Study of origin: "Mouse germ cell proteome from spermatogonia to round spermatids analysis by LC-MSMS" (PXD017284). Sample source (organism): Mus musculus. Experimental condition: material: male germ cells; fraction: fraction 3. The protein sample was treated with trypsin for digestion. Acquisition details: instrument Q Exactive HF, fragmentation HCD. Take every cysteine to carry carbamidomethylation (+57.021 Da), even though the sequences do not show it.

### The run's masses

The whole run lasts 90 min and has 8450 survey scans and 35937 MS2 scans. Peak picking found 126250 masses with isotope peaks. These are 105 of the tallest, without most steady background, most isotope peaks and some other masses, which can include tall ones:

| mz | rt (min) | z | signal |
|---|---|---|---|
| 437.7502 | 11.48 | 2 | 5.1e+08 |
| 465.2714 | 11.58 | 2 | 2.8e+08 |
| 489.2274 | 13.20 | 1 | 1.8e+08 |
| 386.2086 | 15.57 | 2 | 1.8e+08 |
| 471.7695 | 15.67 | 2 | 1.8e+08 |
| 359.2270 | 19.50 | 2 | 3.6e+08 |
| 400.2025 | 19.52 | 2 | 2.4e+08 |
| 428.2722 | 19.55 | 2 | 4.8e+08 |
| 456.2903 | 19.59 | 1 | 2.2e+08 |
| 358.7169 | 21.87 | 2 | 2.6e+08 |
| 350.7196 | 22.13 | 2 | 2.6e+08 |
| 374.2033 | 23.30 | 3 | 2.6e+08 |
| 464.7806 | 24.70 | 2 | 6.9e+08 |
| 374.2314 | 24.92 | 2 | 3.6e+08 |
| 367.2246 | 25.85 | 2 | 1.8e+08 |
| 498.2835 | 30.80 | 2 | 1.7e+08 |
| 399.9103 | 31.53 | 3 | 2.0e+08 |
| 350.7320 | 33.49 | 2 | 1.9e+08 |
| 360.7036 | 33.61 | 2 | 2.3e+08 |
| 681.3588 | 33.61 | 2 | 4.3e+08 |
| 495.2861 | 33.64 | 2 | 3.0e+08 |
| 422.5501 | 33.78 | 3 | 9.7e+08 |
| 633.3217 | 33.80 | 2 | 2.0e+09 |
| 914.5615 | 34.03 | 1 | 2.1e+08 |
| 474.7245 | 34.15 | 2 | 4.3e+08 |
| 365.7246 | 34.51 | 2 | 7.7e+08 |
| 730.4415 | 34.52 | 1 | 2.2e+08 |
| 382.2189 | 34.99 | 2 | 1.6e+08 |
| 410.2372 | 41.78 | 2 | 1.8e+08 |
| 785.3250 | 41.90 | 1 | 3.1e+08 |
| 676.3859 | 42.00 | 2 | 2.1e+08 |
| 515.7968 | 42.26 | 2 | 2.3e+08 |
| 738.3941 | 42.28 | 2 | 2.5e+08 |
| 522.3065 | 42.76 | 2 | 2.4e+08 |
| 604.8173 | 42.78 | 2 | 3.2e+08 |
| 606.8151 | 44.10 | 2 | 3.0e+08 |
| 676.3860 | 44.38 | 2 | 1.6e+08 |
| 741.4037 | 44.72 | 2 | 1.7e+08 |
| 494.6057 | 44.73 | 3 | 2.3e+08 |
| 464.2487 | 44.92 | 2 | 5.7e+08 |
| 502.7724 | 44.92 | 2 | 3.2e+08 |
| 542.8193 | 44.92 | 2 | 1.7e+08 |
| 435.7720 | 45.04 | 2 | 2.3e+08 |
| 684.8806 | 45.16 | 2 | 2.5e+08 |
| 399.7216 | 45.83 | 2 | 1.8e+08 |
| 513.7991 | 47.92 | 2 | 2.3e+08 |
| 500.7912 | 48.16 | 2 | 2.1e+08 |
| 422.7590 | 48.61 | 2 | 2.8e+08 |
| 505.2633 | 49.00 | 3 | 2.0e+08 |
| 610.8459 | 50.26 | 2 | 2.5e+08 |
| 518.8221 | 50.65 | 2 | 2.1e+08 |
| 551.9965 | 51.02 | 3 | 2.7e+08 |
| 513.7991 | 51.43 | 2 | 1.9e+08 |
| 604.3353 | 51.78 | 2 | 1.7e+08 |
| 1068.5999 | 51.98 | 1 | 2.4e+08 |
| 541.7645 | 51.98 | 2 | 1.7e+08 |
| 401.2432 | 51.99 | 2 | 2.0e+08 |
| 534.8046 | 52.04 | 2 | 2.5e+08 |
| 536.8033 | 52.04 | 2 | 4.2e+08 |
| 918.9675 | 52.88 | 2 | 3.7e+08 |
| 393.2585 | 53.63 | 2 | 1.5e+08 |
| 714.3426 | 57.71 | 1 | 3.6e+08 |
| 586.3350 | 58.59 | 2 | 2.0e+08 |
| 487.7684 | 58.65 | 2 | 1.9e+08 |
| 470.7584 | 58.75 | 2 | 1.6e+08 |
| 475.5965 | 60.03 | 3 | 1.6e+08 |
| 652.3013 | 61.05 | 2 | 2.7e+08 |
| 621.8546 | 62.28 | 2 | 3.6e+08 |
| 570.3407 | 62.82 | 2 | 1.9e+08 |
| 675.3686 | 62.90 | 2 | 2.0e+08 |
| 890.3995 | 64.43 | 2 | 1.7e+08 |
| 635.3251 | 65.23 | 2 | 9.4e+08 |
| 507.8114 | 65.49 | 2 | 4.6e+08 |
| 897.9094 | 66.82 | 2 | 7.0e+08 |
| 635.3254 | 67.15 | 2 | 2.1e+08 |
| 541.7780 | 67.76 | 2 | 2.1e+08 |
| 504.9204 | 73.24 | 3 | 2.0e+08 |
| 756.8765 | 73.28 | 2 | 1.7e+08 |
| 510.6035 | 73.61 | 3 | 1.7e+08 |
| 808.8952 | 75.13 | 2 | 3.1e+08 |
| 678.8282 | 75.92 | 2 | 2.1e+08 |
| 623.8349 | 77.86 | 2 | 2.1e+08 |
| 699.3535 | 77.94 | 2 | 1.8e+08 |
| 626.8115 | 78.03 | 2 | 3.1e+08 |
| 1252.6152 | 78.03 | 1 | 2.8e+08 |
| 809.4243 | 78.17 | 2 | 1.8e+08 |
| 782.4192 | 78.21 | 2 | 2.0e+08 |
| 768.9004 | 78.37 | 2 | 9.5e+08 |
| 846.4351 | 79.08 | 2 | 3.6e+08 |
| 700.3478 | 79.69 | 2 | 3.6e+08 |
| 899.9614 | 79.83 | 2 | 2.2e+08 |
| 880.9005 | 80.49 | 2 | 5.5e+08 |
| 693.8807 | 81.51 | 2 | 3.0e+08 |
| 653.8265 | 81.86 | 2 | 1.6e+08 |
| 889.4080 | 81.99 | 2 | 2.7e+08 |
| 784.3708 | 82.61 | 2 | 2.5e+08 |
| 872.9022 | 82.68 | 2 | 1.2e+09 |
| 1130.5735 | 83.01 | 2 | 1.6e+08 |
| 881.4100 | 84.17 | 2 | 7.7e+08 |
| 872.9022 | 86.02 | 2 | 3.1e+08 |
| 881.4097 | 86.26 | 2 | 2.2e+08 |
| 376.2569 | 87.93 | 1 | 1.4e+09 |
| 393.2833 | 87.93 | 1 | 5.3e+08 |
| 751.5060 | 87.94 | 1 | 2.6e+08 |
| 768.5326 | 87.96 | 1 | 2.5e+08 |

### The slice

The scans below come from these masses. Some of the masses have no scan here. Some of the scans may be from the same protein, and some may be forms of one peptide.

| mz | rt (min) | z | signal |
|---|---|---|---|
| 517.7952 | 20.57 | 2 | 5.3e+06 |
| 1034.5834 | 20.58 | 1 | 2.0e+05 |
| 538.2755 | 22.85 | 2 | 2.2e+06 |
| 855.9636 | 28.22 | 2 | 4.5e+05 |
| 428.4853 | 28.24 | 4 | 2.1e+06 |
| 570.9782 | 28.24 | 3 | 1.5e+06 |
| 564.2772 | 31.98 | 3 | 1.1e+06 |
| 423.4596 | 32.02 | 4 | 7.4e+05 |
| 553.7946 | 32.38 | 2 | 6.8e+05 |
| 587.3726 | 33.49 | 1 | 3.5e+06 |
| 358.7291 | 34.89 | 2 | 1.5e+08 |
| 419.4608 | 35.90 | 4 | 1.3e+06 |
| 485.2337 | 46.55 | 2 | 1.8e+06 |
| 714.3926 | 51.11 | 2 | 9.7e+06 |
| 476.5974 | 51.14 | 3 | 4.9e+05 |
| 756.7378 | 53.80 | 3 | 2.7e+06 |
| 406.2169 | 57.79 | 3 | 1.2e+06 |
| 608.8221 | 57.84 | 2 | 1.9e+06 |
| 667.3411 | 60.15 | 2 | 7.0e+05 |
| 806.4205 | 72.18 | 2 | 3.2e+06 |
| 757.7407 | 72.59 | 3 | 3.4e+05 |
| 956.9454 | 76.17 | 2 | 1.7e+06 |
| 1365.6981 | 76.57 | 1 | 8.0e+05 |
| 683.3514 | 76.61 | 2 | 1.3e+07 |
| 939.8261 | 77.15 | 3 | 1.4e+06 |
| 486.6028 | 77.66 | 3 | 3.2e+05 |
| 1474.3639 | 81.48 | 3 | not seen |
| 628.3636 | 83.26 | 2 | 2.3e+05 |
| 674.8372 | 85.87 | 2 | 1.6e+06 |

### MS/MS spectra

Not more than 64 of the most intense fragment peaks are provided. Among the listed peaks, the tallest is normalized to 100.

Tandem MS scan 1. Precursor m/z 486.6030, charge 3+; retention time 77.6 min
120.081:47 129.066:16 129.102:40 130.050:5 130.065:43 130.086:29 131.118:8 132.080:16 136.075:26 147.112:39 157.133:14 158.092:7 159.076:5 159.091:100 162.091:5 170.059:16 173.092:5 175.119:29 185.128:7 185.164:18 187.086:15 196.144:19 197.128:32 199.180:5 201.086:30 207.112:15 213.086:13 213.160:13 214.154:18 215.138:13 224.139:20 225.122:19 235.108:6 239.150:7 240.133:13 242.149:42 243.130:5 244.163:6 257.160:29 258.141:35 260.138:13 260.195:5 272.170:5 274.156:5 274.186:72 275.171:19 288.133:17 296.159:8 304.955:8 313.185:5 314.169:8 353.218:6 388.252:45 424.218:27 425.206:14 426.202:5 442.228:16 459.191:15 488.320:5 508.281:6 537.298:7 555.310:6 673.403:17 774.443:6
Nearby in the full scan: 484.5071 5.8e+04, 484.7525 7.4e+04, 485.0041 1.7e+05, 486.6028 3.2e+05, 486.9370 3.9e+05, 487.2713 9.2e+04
Potential peptides:
1. QLAELETWVLQK, probability 99%
Protein: Histone-lysine N-methyltransferase SETDB1 (Setdb1, O88974)
Interpreted peaks: 159.091 W immonium, 388.252 y3, 242.149 b2, 129.102 y1-H2O, 147.112 y1, 258.141 y2-NH3, 201.086 int AE, 130.086 y1-NH3, 257.160 y2-H2O, 424.218 b4-H2O, 224.139 b2-H2O, 275.171 y2, 225.122 b2-NH3, 185.164 int VL-CO, 214.154 a2, 673.403 y5, 288.133 int TW, 442.228 b4, 157.133 int LA-CO, 425.206 b4-NH3, 260.138 int TW-CO, 213.160 int VL, 296.159 b3-NH3, 314.169 int LAE, 185.128 int LA, 537.298 b5-H2O, 555.310 b5, 774.443 y6, 244.163 y4^2+, 313.185 b3, 173.092 int AE-CO

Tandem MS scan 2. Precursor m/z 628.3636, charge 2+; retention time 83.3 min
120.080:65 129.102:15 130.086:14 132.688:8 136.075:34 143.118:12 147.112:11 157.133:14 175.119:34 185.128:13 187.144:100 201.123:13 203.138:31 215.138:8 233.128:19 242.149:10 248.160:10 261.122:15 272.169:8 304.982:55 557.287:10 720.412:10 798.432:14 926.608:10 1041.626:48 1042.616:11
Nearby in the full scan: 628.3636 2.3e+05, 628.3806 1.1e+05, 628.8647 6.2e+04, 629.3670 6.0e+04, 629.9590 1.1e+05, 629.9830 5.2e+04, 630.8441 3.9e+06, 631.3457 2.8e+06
Potential peptides: no peptide assigned

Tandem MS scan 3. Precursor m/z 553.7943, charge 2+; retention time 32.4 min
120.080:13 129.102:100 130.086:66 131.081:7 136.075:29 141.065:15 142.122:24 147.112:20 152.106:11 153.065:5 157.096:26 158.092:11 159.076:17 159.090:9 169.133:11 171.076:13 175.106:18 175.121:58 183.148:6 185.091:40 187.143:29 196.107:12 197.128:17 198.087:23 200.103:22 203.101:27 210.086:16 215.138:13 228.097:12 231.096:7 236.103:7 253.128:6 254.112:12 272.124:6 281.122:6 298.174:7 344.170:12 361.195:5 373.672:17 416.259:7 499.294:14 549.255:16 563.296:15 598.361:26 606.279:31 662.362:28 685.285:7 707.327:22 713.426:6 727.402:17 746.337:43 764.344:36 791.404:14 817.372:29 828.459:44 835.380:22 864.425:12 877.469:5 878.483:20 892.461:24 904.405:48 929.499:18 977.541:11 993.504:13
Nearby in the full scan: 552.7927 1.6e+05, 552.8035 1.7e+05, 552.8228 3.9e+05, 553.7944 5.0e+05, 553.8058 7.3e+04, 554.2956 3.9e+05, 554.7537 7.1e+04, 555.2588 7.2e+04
Potential peptides:
1. LTTEVM[Oxidation]QIR, probability 99%
Protein: Heat shock factor 2-binding protein (Hsf2bp, Q9D4G2)
Interpreted peaks: 175.121 y1, 828.459 y7-CH4SO, 187.143 a2, 662.362 y5, 892.461 y7, 929.499 y8-CH4SO, 197.128 b2-H2O, 563.296 y4, 499.294 y4-CH4SO, 791.404 y6, 215.138 b2, 993.504 y8, 158.092 y1-NH3, 416.259 y3, 298.174 b3-H2O

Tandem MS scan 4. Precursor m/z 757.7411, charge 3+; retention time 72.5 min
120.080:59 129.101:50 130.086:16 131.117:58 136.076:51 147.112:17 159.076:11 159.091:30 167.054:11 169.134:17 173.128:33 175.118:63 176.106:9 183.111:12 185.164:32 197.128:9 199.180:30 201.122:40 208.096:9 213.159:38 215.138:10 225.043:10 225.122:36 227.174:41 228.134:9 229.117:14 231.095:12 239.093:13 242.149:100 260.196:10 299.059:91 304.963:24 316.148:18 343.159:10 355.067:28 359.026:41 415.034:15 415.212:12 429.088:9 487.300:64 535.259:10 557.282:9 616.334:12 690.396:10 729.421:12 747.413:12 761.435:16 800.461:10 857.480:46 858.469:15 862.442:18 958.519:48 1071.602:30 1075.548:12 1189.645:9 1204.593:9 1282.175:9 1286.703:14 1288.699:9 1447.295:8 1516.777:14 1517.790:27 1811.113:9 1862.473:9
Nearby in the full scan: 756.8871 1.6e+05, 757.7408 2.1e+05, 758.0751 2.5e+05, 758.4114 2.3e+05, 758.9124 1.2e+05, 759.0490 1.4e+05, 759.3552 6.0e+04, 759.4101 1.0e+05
Potential peptides:
1. LQVDSLVTESQLTGALEPSKR, probability 99%
Protein: Nephrocystin-1 (Nphp1, Q9QY53)
Interpreted peaks: 242.149 b2, 487.300 y4, 175.118 y1, 958.519 y9, 857.480 y8, 225.122 b2-NH3, 1071.602 y10, 316.148 int DSL, 1286.703 y12, 1516.777 y14, 729.421 y6, 616.334 y5, 800.461 y7, 343.159 int QVD
Likely interfering peptide: LVVENVDVLTQMR, 2+, precursor 758.41. Ions: 213.159 b2, 747.413 y6, 862.442 y7, 1075.548 y9, 1204.593 y10

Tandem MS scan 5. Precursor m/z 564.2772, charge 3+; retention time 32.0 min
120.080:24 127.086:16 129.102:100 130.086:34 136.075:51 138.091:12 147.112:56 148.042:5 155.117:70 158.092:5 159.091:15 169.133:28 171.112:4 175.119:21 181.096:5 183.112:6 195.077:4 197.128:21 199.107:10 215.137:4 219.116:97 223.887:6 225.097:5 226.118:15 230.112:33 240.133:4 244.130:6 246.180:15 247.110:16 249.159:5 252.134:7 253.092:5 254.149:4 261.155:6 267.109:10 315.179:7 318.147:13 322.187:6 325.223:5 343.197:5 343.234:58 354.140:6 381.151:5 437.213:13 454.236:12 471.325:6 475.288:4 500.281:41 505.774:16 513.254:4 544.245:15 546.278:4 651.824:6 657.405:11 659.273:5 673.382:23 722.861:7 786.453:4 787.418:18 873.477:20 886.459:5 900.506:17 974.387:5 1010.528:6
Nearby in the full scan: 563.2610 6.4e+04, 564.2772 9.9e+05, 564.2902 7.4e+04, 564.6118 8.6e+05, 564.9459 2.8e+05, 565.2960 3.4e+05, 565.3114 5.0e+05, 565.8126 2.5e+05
Potential peptides:
1. M[Oxidation]VAAYEHSEWKPVK, probability 99%
Protein: RING finger protein 17 (Rnf17, Q99MV7)
Interpreted peaks: 129.102 y1-H2O, 219.116 a2, 343.234 y3, 147.112 y1, 136.075 Y immonium, 130.086 y1-NH3, 169.133 int PV-CO, 197.128 int PV, 873.477 y7, 505.774 y8^2+, 247.110 b2, 159.091 W immonium, 246.180 y2, 318.147 b3, 657.405 y5, 267.109 int EH, 722.861 y12^2+, 315.179 int WK, 183.112 b2-CH4SO, 1010.528 y8, 651.824 y10^2+, 471.325 y4, 354.140 int EHS, 225.097 int HS, 325.223 y3-H2O, 254.149 b3-CH4SO, 786.453 y6, 171.112 int VA

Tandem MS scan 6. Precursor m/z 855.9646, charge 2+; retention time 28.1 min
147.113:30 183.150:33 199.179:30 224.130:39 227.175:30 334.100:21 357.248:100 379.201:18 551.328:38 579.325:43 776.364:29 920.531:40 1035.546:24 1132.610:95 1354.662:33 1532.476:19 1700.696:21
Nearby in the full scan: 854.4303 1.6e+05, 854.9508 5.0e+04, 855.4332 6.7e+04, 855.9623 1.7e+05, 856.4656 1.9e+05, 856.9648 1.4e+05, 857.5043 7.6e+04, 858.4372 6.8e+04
Potential peptides:
1. ILSQHPN[Deamidated]HLQGQPIK, probability 90%
Protein: Myb-binding protein 1A (Mybbp1a, Q7TPV4)
Interpreted peaks: 357.248 y3, 1132.610 y10, 579.325 b5, 920.531 y8, 551.328 a5, 147.113 y1, 227.175 b2, 199.179 a2

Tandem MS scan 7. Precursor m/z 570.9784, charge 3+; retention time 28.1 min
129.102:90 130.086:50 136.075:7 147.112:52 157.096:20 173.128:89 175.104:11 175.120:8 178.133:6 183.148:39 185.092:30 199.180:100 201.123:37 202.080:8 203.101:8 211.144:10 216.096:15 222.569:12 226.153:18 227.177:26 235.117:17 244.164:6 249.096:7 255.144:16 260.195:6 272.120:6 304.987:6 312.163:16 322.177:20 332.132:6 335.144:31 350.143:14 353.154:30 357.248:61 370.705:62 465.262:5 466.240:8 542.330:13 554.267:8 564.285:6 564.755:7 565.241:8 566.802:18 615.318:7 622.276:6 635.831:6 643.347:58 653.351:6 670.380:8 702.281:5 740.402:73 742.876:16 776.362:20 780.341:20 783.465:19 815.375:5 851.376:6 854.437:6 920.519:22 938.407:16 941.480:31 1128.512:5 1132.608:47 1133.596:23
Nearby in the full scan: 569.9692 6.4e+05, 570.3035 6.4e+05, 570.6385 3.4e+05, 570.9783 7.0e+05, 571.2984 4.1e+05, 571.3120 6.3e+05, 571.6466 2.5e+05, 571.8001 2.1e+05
The same neutral mass as scan 6, in a different charge state and at about the same time. The peaks in common include scan 6's b2, y1, y3, y8 and y10.
Potential peptides:
1. ILSQHPN[Deamidated]HLQGQPIK, probability 95%
Protein: Myb-binding protein 1A (Mybbp1a, Q7TPV4)
Interpreted peaks: 199.180 a2, 129.102 y1-H2O, 357.248 y3, 147.112 y1, 130.086 y1-NH3, 1132.608 y10, 335.144 int SQH-H2O, 353.154 int SQH, 227.177 b2, 920.519 y8, 783.465 y7, 566.802 y10^2+, 742.876 y13^2+, 350.143 int HPN[Deamidated], 542.330 y5, 670.380 y6, 466.240 int LSQH, 260.195 y2, 653.351 y6-NH3

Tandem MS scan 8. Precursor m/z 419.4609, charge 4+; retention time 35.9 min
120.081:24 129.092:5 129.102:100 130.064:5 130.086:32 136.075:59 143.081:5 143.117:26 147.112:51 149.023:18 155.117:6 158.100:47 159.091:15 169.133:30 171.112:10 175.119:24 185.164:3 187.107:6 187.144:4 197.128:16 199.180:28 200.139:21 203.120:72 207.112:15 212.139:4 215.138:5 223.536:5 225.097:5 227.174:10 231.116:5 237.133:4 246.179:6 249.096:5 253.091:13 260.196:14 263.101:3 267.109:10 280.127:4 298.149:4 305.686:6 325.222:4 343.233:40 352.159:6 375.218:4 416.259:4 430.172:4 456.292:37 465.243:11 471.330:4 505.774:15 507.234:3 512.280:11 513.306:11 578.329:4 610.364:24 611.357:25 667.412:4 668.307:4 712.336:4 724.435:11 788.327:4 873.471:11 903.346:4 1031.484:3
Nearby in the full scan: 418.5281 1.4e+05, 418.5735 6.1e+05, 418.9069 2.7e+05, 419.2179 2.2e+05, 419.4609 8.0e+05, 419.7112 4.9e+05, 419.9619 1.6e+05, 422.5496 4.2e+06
Against scan 5, this peptide measures about 16.00 Da lighter. The peaks in common include scan 5's y1, y2, y3, y4, y7 and y8^2+. Shifted by that mass: scan 5's b2 to 231.116.
Potential peptides:
1. MVAAYEHSEWKPVK, probability 99%
Protein: RING finger protein 17 (Rnf17, Q99MV7)
Interpreted peaks: 129.102 y1-H2O, 203.120 a2, 136.075 Y immonium, 147.112 y1, 343.233 y3, 130.086 y1-NH3, 159.091 W immonium, 505.774 y8^2+, 873.471 y7, 246.179 y2, 231.116 b2, 325.222 y3-H2O, 430.172 int YEH, 471.330 y4

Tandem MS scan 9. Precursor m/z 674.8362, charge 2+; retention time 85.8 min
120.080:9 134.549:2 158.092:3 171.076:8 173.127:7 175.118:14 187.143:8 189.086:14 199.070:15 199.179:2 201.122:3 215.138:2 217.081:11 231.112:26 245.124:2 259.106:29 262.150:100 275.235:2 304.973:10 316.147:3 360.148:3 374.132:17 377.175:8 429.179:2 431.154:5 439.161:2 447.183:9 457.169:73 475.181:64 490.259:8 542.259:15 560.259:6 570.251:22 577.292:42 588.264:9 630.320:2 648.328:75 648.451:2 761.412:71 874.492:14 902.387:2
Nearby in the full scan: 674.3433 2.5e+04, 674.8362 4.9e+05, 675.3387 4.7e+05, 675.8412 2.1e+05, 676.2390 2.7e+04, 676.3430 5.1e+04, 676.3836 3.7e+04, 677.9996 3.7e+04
Potential peptides:
1. [Gln->pyro-Glu]-QFDTLLASLDSR, probability 99%
Protein: RING finger protein 17 (Rnf17, Q99MV7)
Interpreted peaks: 262.150 y2, 648.328 y6, 457.169 b4-H2O, 761.412 y7, 475.181 b4, 577.292 y5, 259.106 b2, 231.112 a2, 570.251 b5-H2O, 374.132 b3, 199.070 int DT-H2O, 874.492 y8, 175.118 y1, 189.086 int DT-CO, 217.081 int DT, 447.183 a4, 120.080 F immonium, 588.264 b5, 377.175 y3, 187.143 int TL-CO, 490.259 y4, 173.127 int SL-CO, 560.259 y5-NH3, 201.122 int SL, 316.147 int SLD, 158.092 y1-NH3, 360.148 y3-NH3, 630.320 y6-H2O, 245.124 y2-NH3, 215.138 int TL

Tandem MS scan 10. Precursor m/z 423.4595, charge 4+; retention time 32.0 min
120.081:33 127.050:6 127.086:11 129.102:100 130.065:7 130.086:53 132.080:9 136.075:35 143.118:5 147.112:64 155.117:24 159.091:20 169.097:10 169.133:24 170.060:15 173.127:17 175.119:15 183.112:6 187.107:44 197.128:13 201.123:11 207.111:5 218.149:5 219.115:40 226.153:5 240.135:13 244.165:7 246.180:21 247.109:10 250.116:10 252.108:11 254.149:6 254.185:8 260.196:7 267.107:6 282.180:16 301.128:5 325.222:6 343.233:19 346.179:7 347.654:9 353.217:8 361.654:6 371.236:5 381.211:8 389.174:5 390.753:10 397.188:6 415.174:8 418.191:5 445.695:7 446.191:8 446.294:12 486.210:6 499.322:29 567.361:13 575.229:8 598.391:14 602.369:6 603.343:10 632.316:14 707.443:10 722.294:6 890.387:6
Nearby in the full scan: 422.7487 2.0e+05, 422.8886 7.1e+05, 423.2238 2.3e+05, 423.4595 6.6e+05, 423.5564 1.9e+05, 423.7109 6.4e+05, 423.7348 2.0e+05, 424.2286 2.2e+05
Same neutral mass as scan 5, in a different charge state and at about the same time. Recurring here: scan 5's b2, y1, y2 and y3.
Potential peptides:
1. M[Oxidation]VAAYEHSEWKPVK, probability 90%
Protein: RING finger protein 17 (Rnf17, Q99MV7)
Interpreted peaks: 129.102 y1-H2O, 147.112 y1, 130.086 y1-NH3, 219.115 a2, 136.075 Y immonium, 246.180 y2, 159.091 W immonium, 343.233 y3, 247.109 b2, 183.112 b2-CH4SO, 254.149 b3-CH4SO, 325.222 y3-H2O

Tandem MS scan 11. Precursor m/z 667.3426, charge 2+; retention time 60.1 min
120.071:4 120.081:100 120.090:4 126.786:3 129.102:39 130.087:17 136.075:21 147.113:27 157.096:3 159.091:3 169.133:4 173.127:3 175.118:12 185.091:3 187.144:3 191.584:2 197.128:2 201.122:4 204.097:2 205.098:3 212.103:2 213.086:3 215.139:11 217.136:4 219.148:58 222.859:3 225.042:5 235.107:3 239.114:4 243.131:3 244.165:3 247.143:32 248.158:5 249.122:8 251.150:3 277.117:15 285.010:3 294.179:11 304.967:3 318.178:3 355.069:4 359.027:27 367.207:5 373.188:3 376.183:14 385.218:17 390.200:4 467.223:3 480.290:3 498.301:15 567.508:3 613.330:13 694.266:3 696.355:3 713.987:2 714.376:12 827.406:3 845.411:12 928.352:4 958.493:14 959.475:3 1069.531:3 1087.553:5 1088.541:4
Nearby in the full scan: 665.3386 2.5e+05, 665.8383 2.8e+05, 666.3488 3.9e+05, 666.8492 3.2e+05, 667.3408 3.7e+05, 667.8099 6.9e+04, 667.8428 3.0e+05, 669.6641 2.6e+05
Potential peptides:
1. VFELMTN[Deamidated]LHTK, probability 99%
Protein: Proteasome activator complex subunit 1 (Psme1, P97371)
Interpreted peaks: 120.081 F immonium, 219.148 a2, 129.102 y1-H2O, 247.143 b2, 147.113 y1, 385.218 y3, 130.087 y1-NH3, 277.117 int FE, 498.301 y4, 376.183 b3, 958.493 y8, 613.330 y5, 714.376 y6, 845.411 y7, 215.139 int EL-CO, 249.122 int FE-CO, 1087.553 y9, 248.158 y2, 367.207 y3-H2O, 239.114 int HT, 390.200 int FEL, 243.131 int EL, 1069.531 y9-H2O, 827.406 y7-H2O, 467.223 int TN[Deamidated]LH, 696.355 y6-H2O, 251.150 int LH, 480.290 y4-H2O

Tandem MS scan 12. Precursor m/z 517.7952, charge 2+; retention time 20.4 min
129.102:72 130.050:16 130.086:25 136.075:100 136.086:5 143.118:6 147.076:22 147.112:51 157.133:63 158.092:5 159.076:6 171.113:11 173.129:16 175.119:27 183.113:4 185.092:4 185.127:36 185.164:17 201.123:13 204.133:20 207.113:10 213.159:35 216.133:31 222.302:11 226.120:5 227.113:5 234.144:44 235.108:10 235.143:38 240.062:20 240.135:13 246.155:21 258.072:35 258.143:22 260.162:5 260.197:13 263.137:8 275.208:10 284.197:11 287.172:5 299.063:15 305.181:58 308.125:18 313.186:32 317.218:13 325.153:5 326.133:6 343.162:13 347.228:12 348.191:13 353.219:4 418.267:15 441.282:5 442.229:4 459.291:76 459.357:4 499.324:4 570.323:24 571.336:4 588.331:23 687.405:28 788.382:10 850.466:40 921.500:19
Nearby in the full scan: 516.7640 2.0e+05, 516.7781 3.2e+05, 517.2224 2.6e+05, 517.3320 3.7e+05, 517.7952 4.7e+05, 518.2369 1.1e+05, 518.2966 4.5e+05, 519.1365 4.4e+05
Potential peptides:
1. LAYVEPSKK, probability 99%
Protein: RING finger protein 17 (Rnf17, Q99MV7)
Interpreted peaks: 136.075 Y immonium, 459.291 y4, 129.102 y1-H2O, 157.133 a2, 147.112 y1, 850.466 y7, 185.127 b2, 313.186 int PSK, 687.405 y6, 130.086 y1-NH3, 570.323 y5-H2O, 588.331 y5, 921.500 y8, 348.191 b3, 275.208 y2, 441.282 y4-H2O, 442.229 int EPSK

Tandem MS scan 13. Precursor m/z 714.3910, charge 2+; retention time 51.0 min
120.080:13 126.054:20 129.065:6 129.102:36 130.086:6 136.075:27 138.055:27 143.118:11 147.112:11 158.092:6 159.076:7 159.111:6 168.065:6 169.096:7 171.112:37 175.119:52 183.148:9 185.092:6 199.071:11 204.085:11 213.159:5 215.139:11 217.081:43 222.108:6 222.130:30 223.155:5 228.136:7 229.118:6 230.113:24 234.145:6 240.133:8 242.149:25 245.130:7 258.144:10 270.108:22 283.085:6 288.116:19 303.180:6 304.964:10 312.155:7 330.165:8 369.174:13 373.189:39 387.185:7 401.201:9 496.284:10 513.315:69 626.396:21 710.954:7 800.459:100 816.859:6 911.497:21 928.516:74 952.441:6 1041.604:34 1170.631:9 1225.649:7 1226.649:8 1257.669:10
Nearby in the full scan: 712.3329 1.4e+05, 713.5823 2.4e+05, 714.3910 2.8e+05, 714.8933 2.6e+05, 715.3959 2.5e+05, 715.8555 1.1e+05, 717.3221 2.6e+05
Potential peptides:
1. VASELQSSLPLQR, probability 99%
Protein: Heat shock factor 2-binding protein (Hsf2bp, Q9D4G2)
Interpreted peaks: 800.459 y7, 928.516 y8, 513.315 y4, 175.119 y1, 217.081 int SE, 171.112 b2, 1041.604 y9, 242.149 int LQ, 270.108 int ASE-H2O, 626.396 y5, 911.497 y8-NH3, 288.116 int ASE, 369.174 b4-H2O, 143.118 a2, 199.071 int SE-H2O, 258.144 b3, 1257.669 y11, 496.284 y4-NH3, 401.201 int ASEL, 1170.631 y10, 330.165 int SEL, 240.133 b3-H2O, 387.185 b4, 312.155 int SEL-H2O, 159.076 int AS, 158.092 y1-NH3, 303.180 y2

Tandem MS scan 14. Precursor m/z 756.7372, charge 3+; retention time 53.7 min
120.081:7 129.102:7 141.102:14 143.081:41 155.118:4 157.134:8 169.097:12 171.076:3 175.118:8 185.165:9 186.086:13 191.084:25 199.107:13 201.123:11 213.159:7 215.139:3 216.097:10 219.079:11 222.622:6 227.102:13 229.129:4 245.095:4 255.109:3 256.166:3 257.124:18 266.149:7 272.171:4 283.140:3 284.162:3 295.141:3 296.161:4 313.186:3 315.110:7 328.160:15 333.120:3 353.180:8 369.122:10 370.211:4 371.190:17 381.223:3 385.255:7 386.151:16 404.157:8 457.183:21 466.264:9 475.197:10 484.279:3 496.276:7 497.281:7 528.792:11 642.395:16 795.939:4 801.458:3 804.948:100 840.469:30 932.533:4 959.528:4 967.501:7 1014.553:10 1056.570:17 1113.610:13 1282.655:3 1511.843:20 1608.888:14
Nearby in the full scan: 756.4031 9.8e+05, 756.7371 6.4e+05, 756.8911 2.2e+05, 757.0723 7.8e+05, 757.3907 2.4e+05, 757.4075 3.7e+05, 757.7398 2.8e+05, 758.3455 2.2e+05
Potential peptides: no peptide assigned

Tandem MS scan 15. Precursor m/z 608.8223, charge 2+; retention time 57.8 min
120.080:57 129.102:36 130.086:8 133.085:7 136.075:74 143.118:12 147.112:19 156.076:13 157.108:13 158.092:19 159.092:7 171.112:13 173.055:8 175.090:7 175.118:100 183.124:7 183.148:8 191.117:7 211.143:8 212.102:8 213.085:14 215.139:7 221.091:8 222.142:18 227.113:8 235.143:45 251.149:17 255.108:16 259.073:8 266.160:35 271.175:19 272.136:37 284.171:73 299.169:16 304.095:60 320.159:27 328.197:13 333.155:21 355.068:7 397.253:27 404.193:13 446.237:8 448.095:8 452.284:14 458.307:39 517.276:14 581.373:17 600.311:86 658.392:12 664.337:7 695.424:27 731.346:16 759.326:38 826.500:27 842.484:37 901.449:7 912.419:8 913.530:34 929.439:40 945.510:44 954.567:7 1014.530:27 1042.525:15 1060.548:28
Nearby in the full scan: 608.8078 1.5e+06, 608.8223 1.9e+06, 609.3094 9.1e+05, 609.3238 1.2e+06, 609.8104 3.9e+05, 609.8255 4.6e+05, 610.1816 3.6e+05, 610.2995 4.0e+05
Potential peptides:
1. RDWTAELGIR, probability 99%
Protein: Ubiquitin-conjugating enzyme E2 S (Ube2s, Q921J4)
Interpreted peaks: 175.118 y1, 600.311 p-NH3^2+, 945.510 y8, 929.439 b8, 458.307 y4, 272.136 b2, 1060.548 y9, 1014.530 a9, 158.092 y1-NH3, 271.175 y2-NH3, 255.108 b2-NH3, 1042.525 b9, 328.197 y3-NH3, 157.108 y1-H2O, 658.392 y6, 912.419 b8-NH3, 159.092 W immonium, 901.449 a8
Likely interfering peptide: DGMAFNALIHK, 2+, precursor 608.81. Ions: 147.112 y1, 173.055 b2, 284.171 y2, 304.095 b3, 397.253 y3, 581.373 y5, 842.484 y7

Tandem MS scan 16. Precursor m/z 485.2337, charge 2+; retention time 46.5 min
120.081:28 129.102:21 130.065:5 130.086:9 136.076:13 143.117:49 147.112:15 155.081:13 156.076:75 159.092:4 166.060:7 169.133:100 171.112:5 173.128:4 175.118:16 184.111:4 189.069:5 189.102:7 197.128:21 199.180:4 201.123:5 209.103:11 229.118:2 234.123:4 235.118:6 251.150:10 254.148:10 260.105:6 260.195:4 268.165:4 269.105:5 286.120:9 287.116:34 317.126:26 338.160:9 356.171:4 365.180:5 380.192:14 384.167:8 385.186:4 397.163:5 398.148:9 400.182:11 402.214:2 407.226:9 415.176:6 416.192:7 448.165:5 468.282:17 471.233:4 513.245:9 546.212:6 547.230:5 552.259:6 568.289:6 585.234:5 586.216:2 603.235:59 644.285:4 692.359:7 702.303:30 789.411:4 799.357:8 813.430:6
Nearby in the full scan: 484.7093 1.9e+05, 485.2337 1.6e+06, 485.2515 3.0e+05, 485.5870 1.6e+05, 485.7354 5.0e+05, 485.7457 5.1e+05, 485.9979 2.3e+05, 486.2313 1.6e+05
Potential peptides:
1. GLPVGMQMH, probability 99%
Protein: AP-3 complex subunit beta-1 (Ap3b1, Q9Z1T1)
Interpreted peaks: 156.076 y1, 603.235 y5, 143.117 a2, 287.116 y2, 702.303 y6, 317.126 int GMQ, 400.182 y7^2+, 254.148 int PVG, 398.148 y3-NH3, 513.245 int PVGMQ, 799.357 y7, 416.192 int VGMQ, 546.212 y4, 415.176 y3, 171.112 b2, 397.163 y3-H2O, 269.105 y2-H2O, 448.165 int GMQM, 644.285 int PVGMQM, 268.165 b3

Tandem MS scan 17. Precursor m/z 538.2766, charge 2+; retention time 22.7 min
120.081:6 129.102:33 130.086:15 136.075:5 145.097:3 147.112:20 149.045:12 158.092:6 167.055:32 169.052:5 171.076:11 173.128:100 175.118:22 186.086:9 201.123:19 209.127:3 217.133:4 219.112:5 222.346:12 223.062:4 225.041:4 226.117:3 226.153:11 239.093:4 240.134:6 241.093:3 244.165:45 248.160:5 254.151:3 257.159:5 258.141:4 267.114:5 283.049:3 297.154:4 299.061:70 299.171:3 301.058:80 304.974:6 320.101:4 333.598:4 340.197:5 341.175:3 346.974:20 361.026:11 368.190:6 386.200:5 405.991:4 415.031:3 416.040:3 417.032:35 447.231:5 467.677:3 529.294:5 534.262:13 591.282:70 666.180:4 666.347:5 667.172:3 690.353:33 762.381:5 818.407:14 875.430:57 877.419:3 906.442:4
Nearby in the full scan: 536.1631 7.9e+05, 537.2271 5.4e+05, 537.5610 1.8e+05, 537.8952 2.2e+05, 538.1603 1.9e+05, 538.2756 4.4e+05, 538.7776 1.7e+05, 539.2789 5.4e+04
Potential peptides:
1. SLGGAVGSASGGR, probability 99%
Protein: E3 ubiquitin-protein ligase ZNRF2 (Znrf2, Q71FD5)
Interpreted peaks: 173.128 a2, 591.282 y7, 875.430 y11, 690.353 y8, 175.118 y1, 201.123 b2, 818.407 y10, 534.262 y6, 186.086 int GGA, 368.190 b5-H2O, 240.134 b3-H2O, 158.092 y1-NH3, 447.231 y5, 386.200 b5, 258.141 b3, 297.154 b4-H2O, 299.171 int LGGA

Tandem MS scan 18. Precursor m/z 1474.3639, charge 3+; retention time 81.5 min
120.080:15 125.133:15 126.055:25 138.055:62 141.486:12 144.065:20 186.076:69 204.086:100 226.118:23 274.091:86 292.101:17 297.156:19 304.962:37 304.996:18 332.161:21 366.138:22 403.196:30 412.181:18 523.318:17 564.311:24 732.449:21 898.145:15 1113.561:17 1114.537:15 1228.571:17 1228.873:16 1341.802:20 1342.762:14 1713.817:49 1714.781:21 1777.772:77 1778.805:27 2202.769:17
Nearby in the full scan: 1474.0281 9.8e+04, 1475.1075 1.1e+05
Potential peptides: unknown

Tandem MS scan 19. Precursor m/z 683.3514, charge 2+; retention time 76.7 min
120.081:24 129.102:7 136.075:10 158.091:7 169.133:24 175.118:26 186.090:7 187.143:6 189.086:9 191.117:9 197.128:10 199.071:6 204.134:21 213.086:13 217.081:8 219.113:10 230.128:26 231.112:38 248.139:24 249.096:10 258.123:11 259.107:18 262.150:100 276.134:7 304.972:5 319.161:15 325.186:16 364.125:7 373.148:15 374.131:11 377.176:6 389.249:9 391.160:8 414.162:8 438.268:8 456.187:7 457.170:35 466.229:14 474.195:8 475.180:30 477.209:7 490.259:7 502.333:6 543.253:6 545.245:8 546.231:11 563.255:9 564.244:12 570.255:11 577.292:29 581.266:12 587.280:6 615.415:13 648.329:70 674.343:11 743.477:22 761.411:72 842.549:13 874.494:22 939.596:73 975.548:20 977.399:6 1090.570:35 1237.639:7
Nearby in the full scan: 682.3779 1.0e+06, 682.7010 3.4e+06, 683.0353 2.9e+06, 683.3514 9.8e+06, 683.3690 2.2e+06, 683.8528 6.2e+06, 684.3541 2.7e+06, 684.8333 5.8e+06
Compared with scan 9, this peptide measures about 17.03 Da heavier. The peaks in common include scan 9's y1, y2, y3, y4, y5, y6, y7 and y8. Moved by the same mass: scan 9's b2 to 276.134, b3 to 391.160.
Potential peptides:
1. QFDTLLASLDSR, probability 99%
Protein: RING finger protein 17 (Rnf17, Q99MV7)
Interpreted peaks: 262.150 y2, 761.411 y7, 648.329 y6, 1090.570 y10, 475.180 b4-NH3, 577.292 y5, 175.118 y1, 120.081 F immonium, 248.139 a2, 874.494 y8, 975.548 y9, 259.107 b2-NH3, 373.148 b3-H2O, 674.343 p-H2O^2+, 374.131 b3-NH3, 258.123 b2-H2O, 189.086 int DT-CO, 391.160 b3, 217.081 int DT, 474.195 b4-H2O, 276.134 b2, 1237.639 y11, 158.091 y1-NH3, 490.259 y4, 587.280 b5-H2O, 199.071 int DT-H2O, 377.176 y3
Likely interfering peptide: QHDLSPDSNLPVQLLTIR, 3+, precursor 682.70. Ions: 389.249 y3, 502.333 y4, 581.266 b5, 615.415 y5, 743.477 y6, 842.549 y7, 939.596 y8

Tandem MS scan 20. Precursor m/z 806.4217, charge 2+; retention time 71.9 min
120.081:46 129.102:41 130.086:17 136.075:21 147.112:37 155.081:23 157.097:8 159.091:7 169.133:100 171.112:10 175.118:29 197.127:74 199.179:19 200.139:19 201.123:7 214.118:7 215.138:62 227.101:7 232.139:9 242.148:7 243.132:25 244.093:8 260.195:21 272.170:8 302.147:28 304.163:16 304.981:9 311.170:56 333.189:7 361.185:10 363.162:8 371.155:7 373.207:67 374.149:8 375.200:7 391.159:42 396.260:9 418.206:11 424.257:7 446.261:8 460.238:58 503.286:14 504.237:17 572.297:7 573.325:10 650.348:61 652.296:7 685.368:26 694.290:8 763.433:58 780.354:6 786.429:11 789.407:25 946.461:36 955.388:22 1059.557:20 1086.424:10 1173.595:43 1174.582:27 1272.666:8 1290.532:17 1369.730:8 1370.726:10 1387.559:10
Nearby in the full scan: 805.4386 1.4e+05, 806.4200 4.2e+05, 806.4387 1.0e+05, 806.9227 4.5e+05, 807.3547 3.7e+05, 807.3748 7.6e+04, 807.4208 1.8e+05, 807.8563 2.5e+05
Potential peptides:
1. ELPVNICNVISPEK, probability 99%
Protein: RING finger protein 17 (Rnf17, Q99MV7)
Interpreted peaks: 373.207 y3, 215.138 a2, 460.238 y4, 311.170 int PVN, 1173.595 y10, 129.102 y1-H2O, 147.112 y1, 946.461 y8, 685.368 y12^2+, 243.132 b2, 1059.557 y9, 130.086 y1-NH3, 786.429 y7, 573.325 y5, 1370.726 y12 13C, 374.149 int CNV, 1272.666 y11, 1369.730 y12, 424.257 int LPVN

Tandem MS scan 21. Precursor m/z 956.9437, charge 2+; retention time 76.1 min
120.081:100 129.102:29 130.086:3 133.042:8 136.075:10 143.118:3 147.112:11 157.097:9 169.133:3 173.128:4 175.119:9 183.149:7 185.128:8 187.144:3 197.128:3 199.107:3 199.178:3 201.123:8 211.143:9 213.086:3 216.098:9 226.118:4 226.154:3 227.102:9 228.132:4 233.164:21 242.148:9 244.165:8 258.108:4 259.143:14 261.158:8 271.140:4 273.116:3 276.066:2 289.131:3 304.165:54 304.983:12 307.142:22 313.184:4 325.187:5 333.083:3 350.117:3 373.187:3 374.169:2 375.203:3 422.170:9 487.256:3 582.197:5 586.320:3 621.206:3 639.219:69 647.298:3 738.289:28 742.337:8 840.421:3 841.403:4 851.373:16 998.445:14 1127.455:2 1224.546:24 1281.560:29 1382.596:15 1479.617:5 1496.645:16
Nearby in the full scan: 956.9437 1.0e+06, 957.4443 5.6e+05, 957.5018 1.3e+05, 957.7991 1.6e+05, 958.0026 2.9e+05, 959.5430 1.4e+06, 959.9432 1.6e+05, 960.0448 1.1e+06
Potential peptides:
1. GVFINTGPEFLVGCDCK, probability 99%
Protein: Histone-lysine N-methyltransferase SETDB1 (Setdb1, O88974)
Interpreted peaks: 120.081 F immonium, 639.219 y5, 304.165 b3, 129.102 a2, 1281.560 y11, 738.289 y6, 1224.546 y10, 307.142 y2, 233.164 int FI-CO, 1496.645 y13, 851.373 y7, 1382.596 y12, 998.445 y8, 147.112 y1, 157.097 b2, 227.102 int PE, 216.098 int NT, 422.170 y3, 133.042 C(cam) immonium, 261.158 int FI, 1479.617 y13-NH3, 582.197 y4, 228.132 int IN, 130.086 y1-NH3, 586.320 int PEFLV, 199.107 int PE-CO, 621.206 y5-H2O, 487.256 int PEFL, 375.203 int FIN, 289.131 y2-H2O, 273.116 int NTG, 333.083 int GCD, 374.169 int PEF, 276.066 int CD

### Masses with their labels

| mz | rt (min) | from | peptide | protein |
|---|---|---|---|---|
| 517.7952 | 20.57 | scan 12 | LAYVEPSKK | Rnf17 |
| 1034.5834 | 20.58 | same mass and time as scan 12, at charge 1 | LAYVEPSKK | Rnf17 |
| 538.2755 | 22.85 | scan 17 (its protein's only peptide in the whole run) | SLGGAVGSASGGR | Znrf2 (rests on one peptide) |
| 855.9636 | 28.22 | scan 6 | ILSQHPN[Deamidated]HLQGQPIK | Mybbp1a |
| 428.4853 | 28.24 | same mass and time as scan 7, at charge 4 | ILSQHPN[Deamidated]HLQGQPIK | Mybbp1a |
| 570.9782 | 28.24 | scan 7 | ILSQHPN[Deamidated]HLQGQPIK | Mybbp1a |
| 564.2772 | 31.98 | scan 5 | M[Oxidation]VAAYEHSEWKPVK | Rnf17 |
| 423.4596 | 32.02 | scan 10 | M[Oxidation]VAAYEHSEWKPVK | Rnf17 |
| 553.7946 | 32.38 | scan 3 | LTTEVM[Oxidation]QIR | Hsf2bp |
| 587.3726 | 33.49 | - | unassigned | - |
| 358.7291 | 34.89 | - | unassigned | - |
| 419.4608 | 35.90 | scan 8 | MVAAYEHSEWKPVK | Rnf17 |
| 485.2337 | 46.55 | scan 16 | GLPVGMQMH | Ap3b1 |
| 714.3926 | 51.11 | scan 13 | VASELQSSLPLQR | Hsf2bp |
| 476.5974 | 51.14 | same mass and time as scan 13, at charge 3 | VASELQSSLPLQR | Hsf2bp |
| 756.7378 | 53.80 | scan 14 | unassigned | - |
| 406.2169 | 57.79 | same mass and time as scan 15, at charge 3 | RDWTAELGIR | Ube2s |
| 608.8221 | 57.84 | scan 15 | RDWTAELGIR | Ube2s |
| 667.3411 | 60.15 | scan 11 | VFELMTN[Deamidated]LHTK | Psme1 |
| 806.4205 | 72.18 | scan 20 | ELPVNICNVISPEK | Rnf17 |
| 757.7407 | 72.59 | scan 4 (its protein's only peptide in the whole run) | LQVDSLVTESQLTGALEPSKR | Nphp1 (rests on one peptide) |
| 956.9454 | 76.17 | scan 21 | GVFINTGPEFLVGCDCK | Setdb1 |
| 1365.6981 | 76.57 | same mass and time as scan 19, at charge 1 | QFDTLLASLDSR | Rnf17 |
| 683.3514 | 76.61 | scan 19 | QFDTLLASLDSR | Rnf17 |
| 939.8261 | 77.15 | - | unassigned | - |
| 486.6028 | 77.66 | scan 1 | QLAELETWVLQK | Setdb1 |
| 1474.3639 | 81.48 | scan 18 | unassigned | - |
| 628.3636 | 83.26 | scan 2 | unassigned | - |
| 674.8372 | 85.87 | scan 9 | [Gln->pyro-Glu]-QFDTLLASLDSR | Rnf17 |

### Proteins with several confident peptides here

- Scans 1 and 21: 2 peptides of Histone-lysine N-methyltransferase SETDB1 (Setdb1, O88974). These scans cover residues 60-71 and 733-749 of its 1307 residues.
- Scans 3 and 13: 2 peptides of Heat shock factor 2-binding protein (Hsf2bp, Q9D4G2). These scans cover residues 35-43 and 296-308 of its 338 residues.
- Scans 5, 8, 9, 10, 12, 19 and 20: 4 peptides of RING finger protein 17 (Rnf17, Q99MV7). These scans cover residues 188-199, 818-826, 940-953 and 972-985 of its 1640 residues.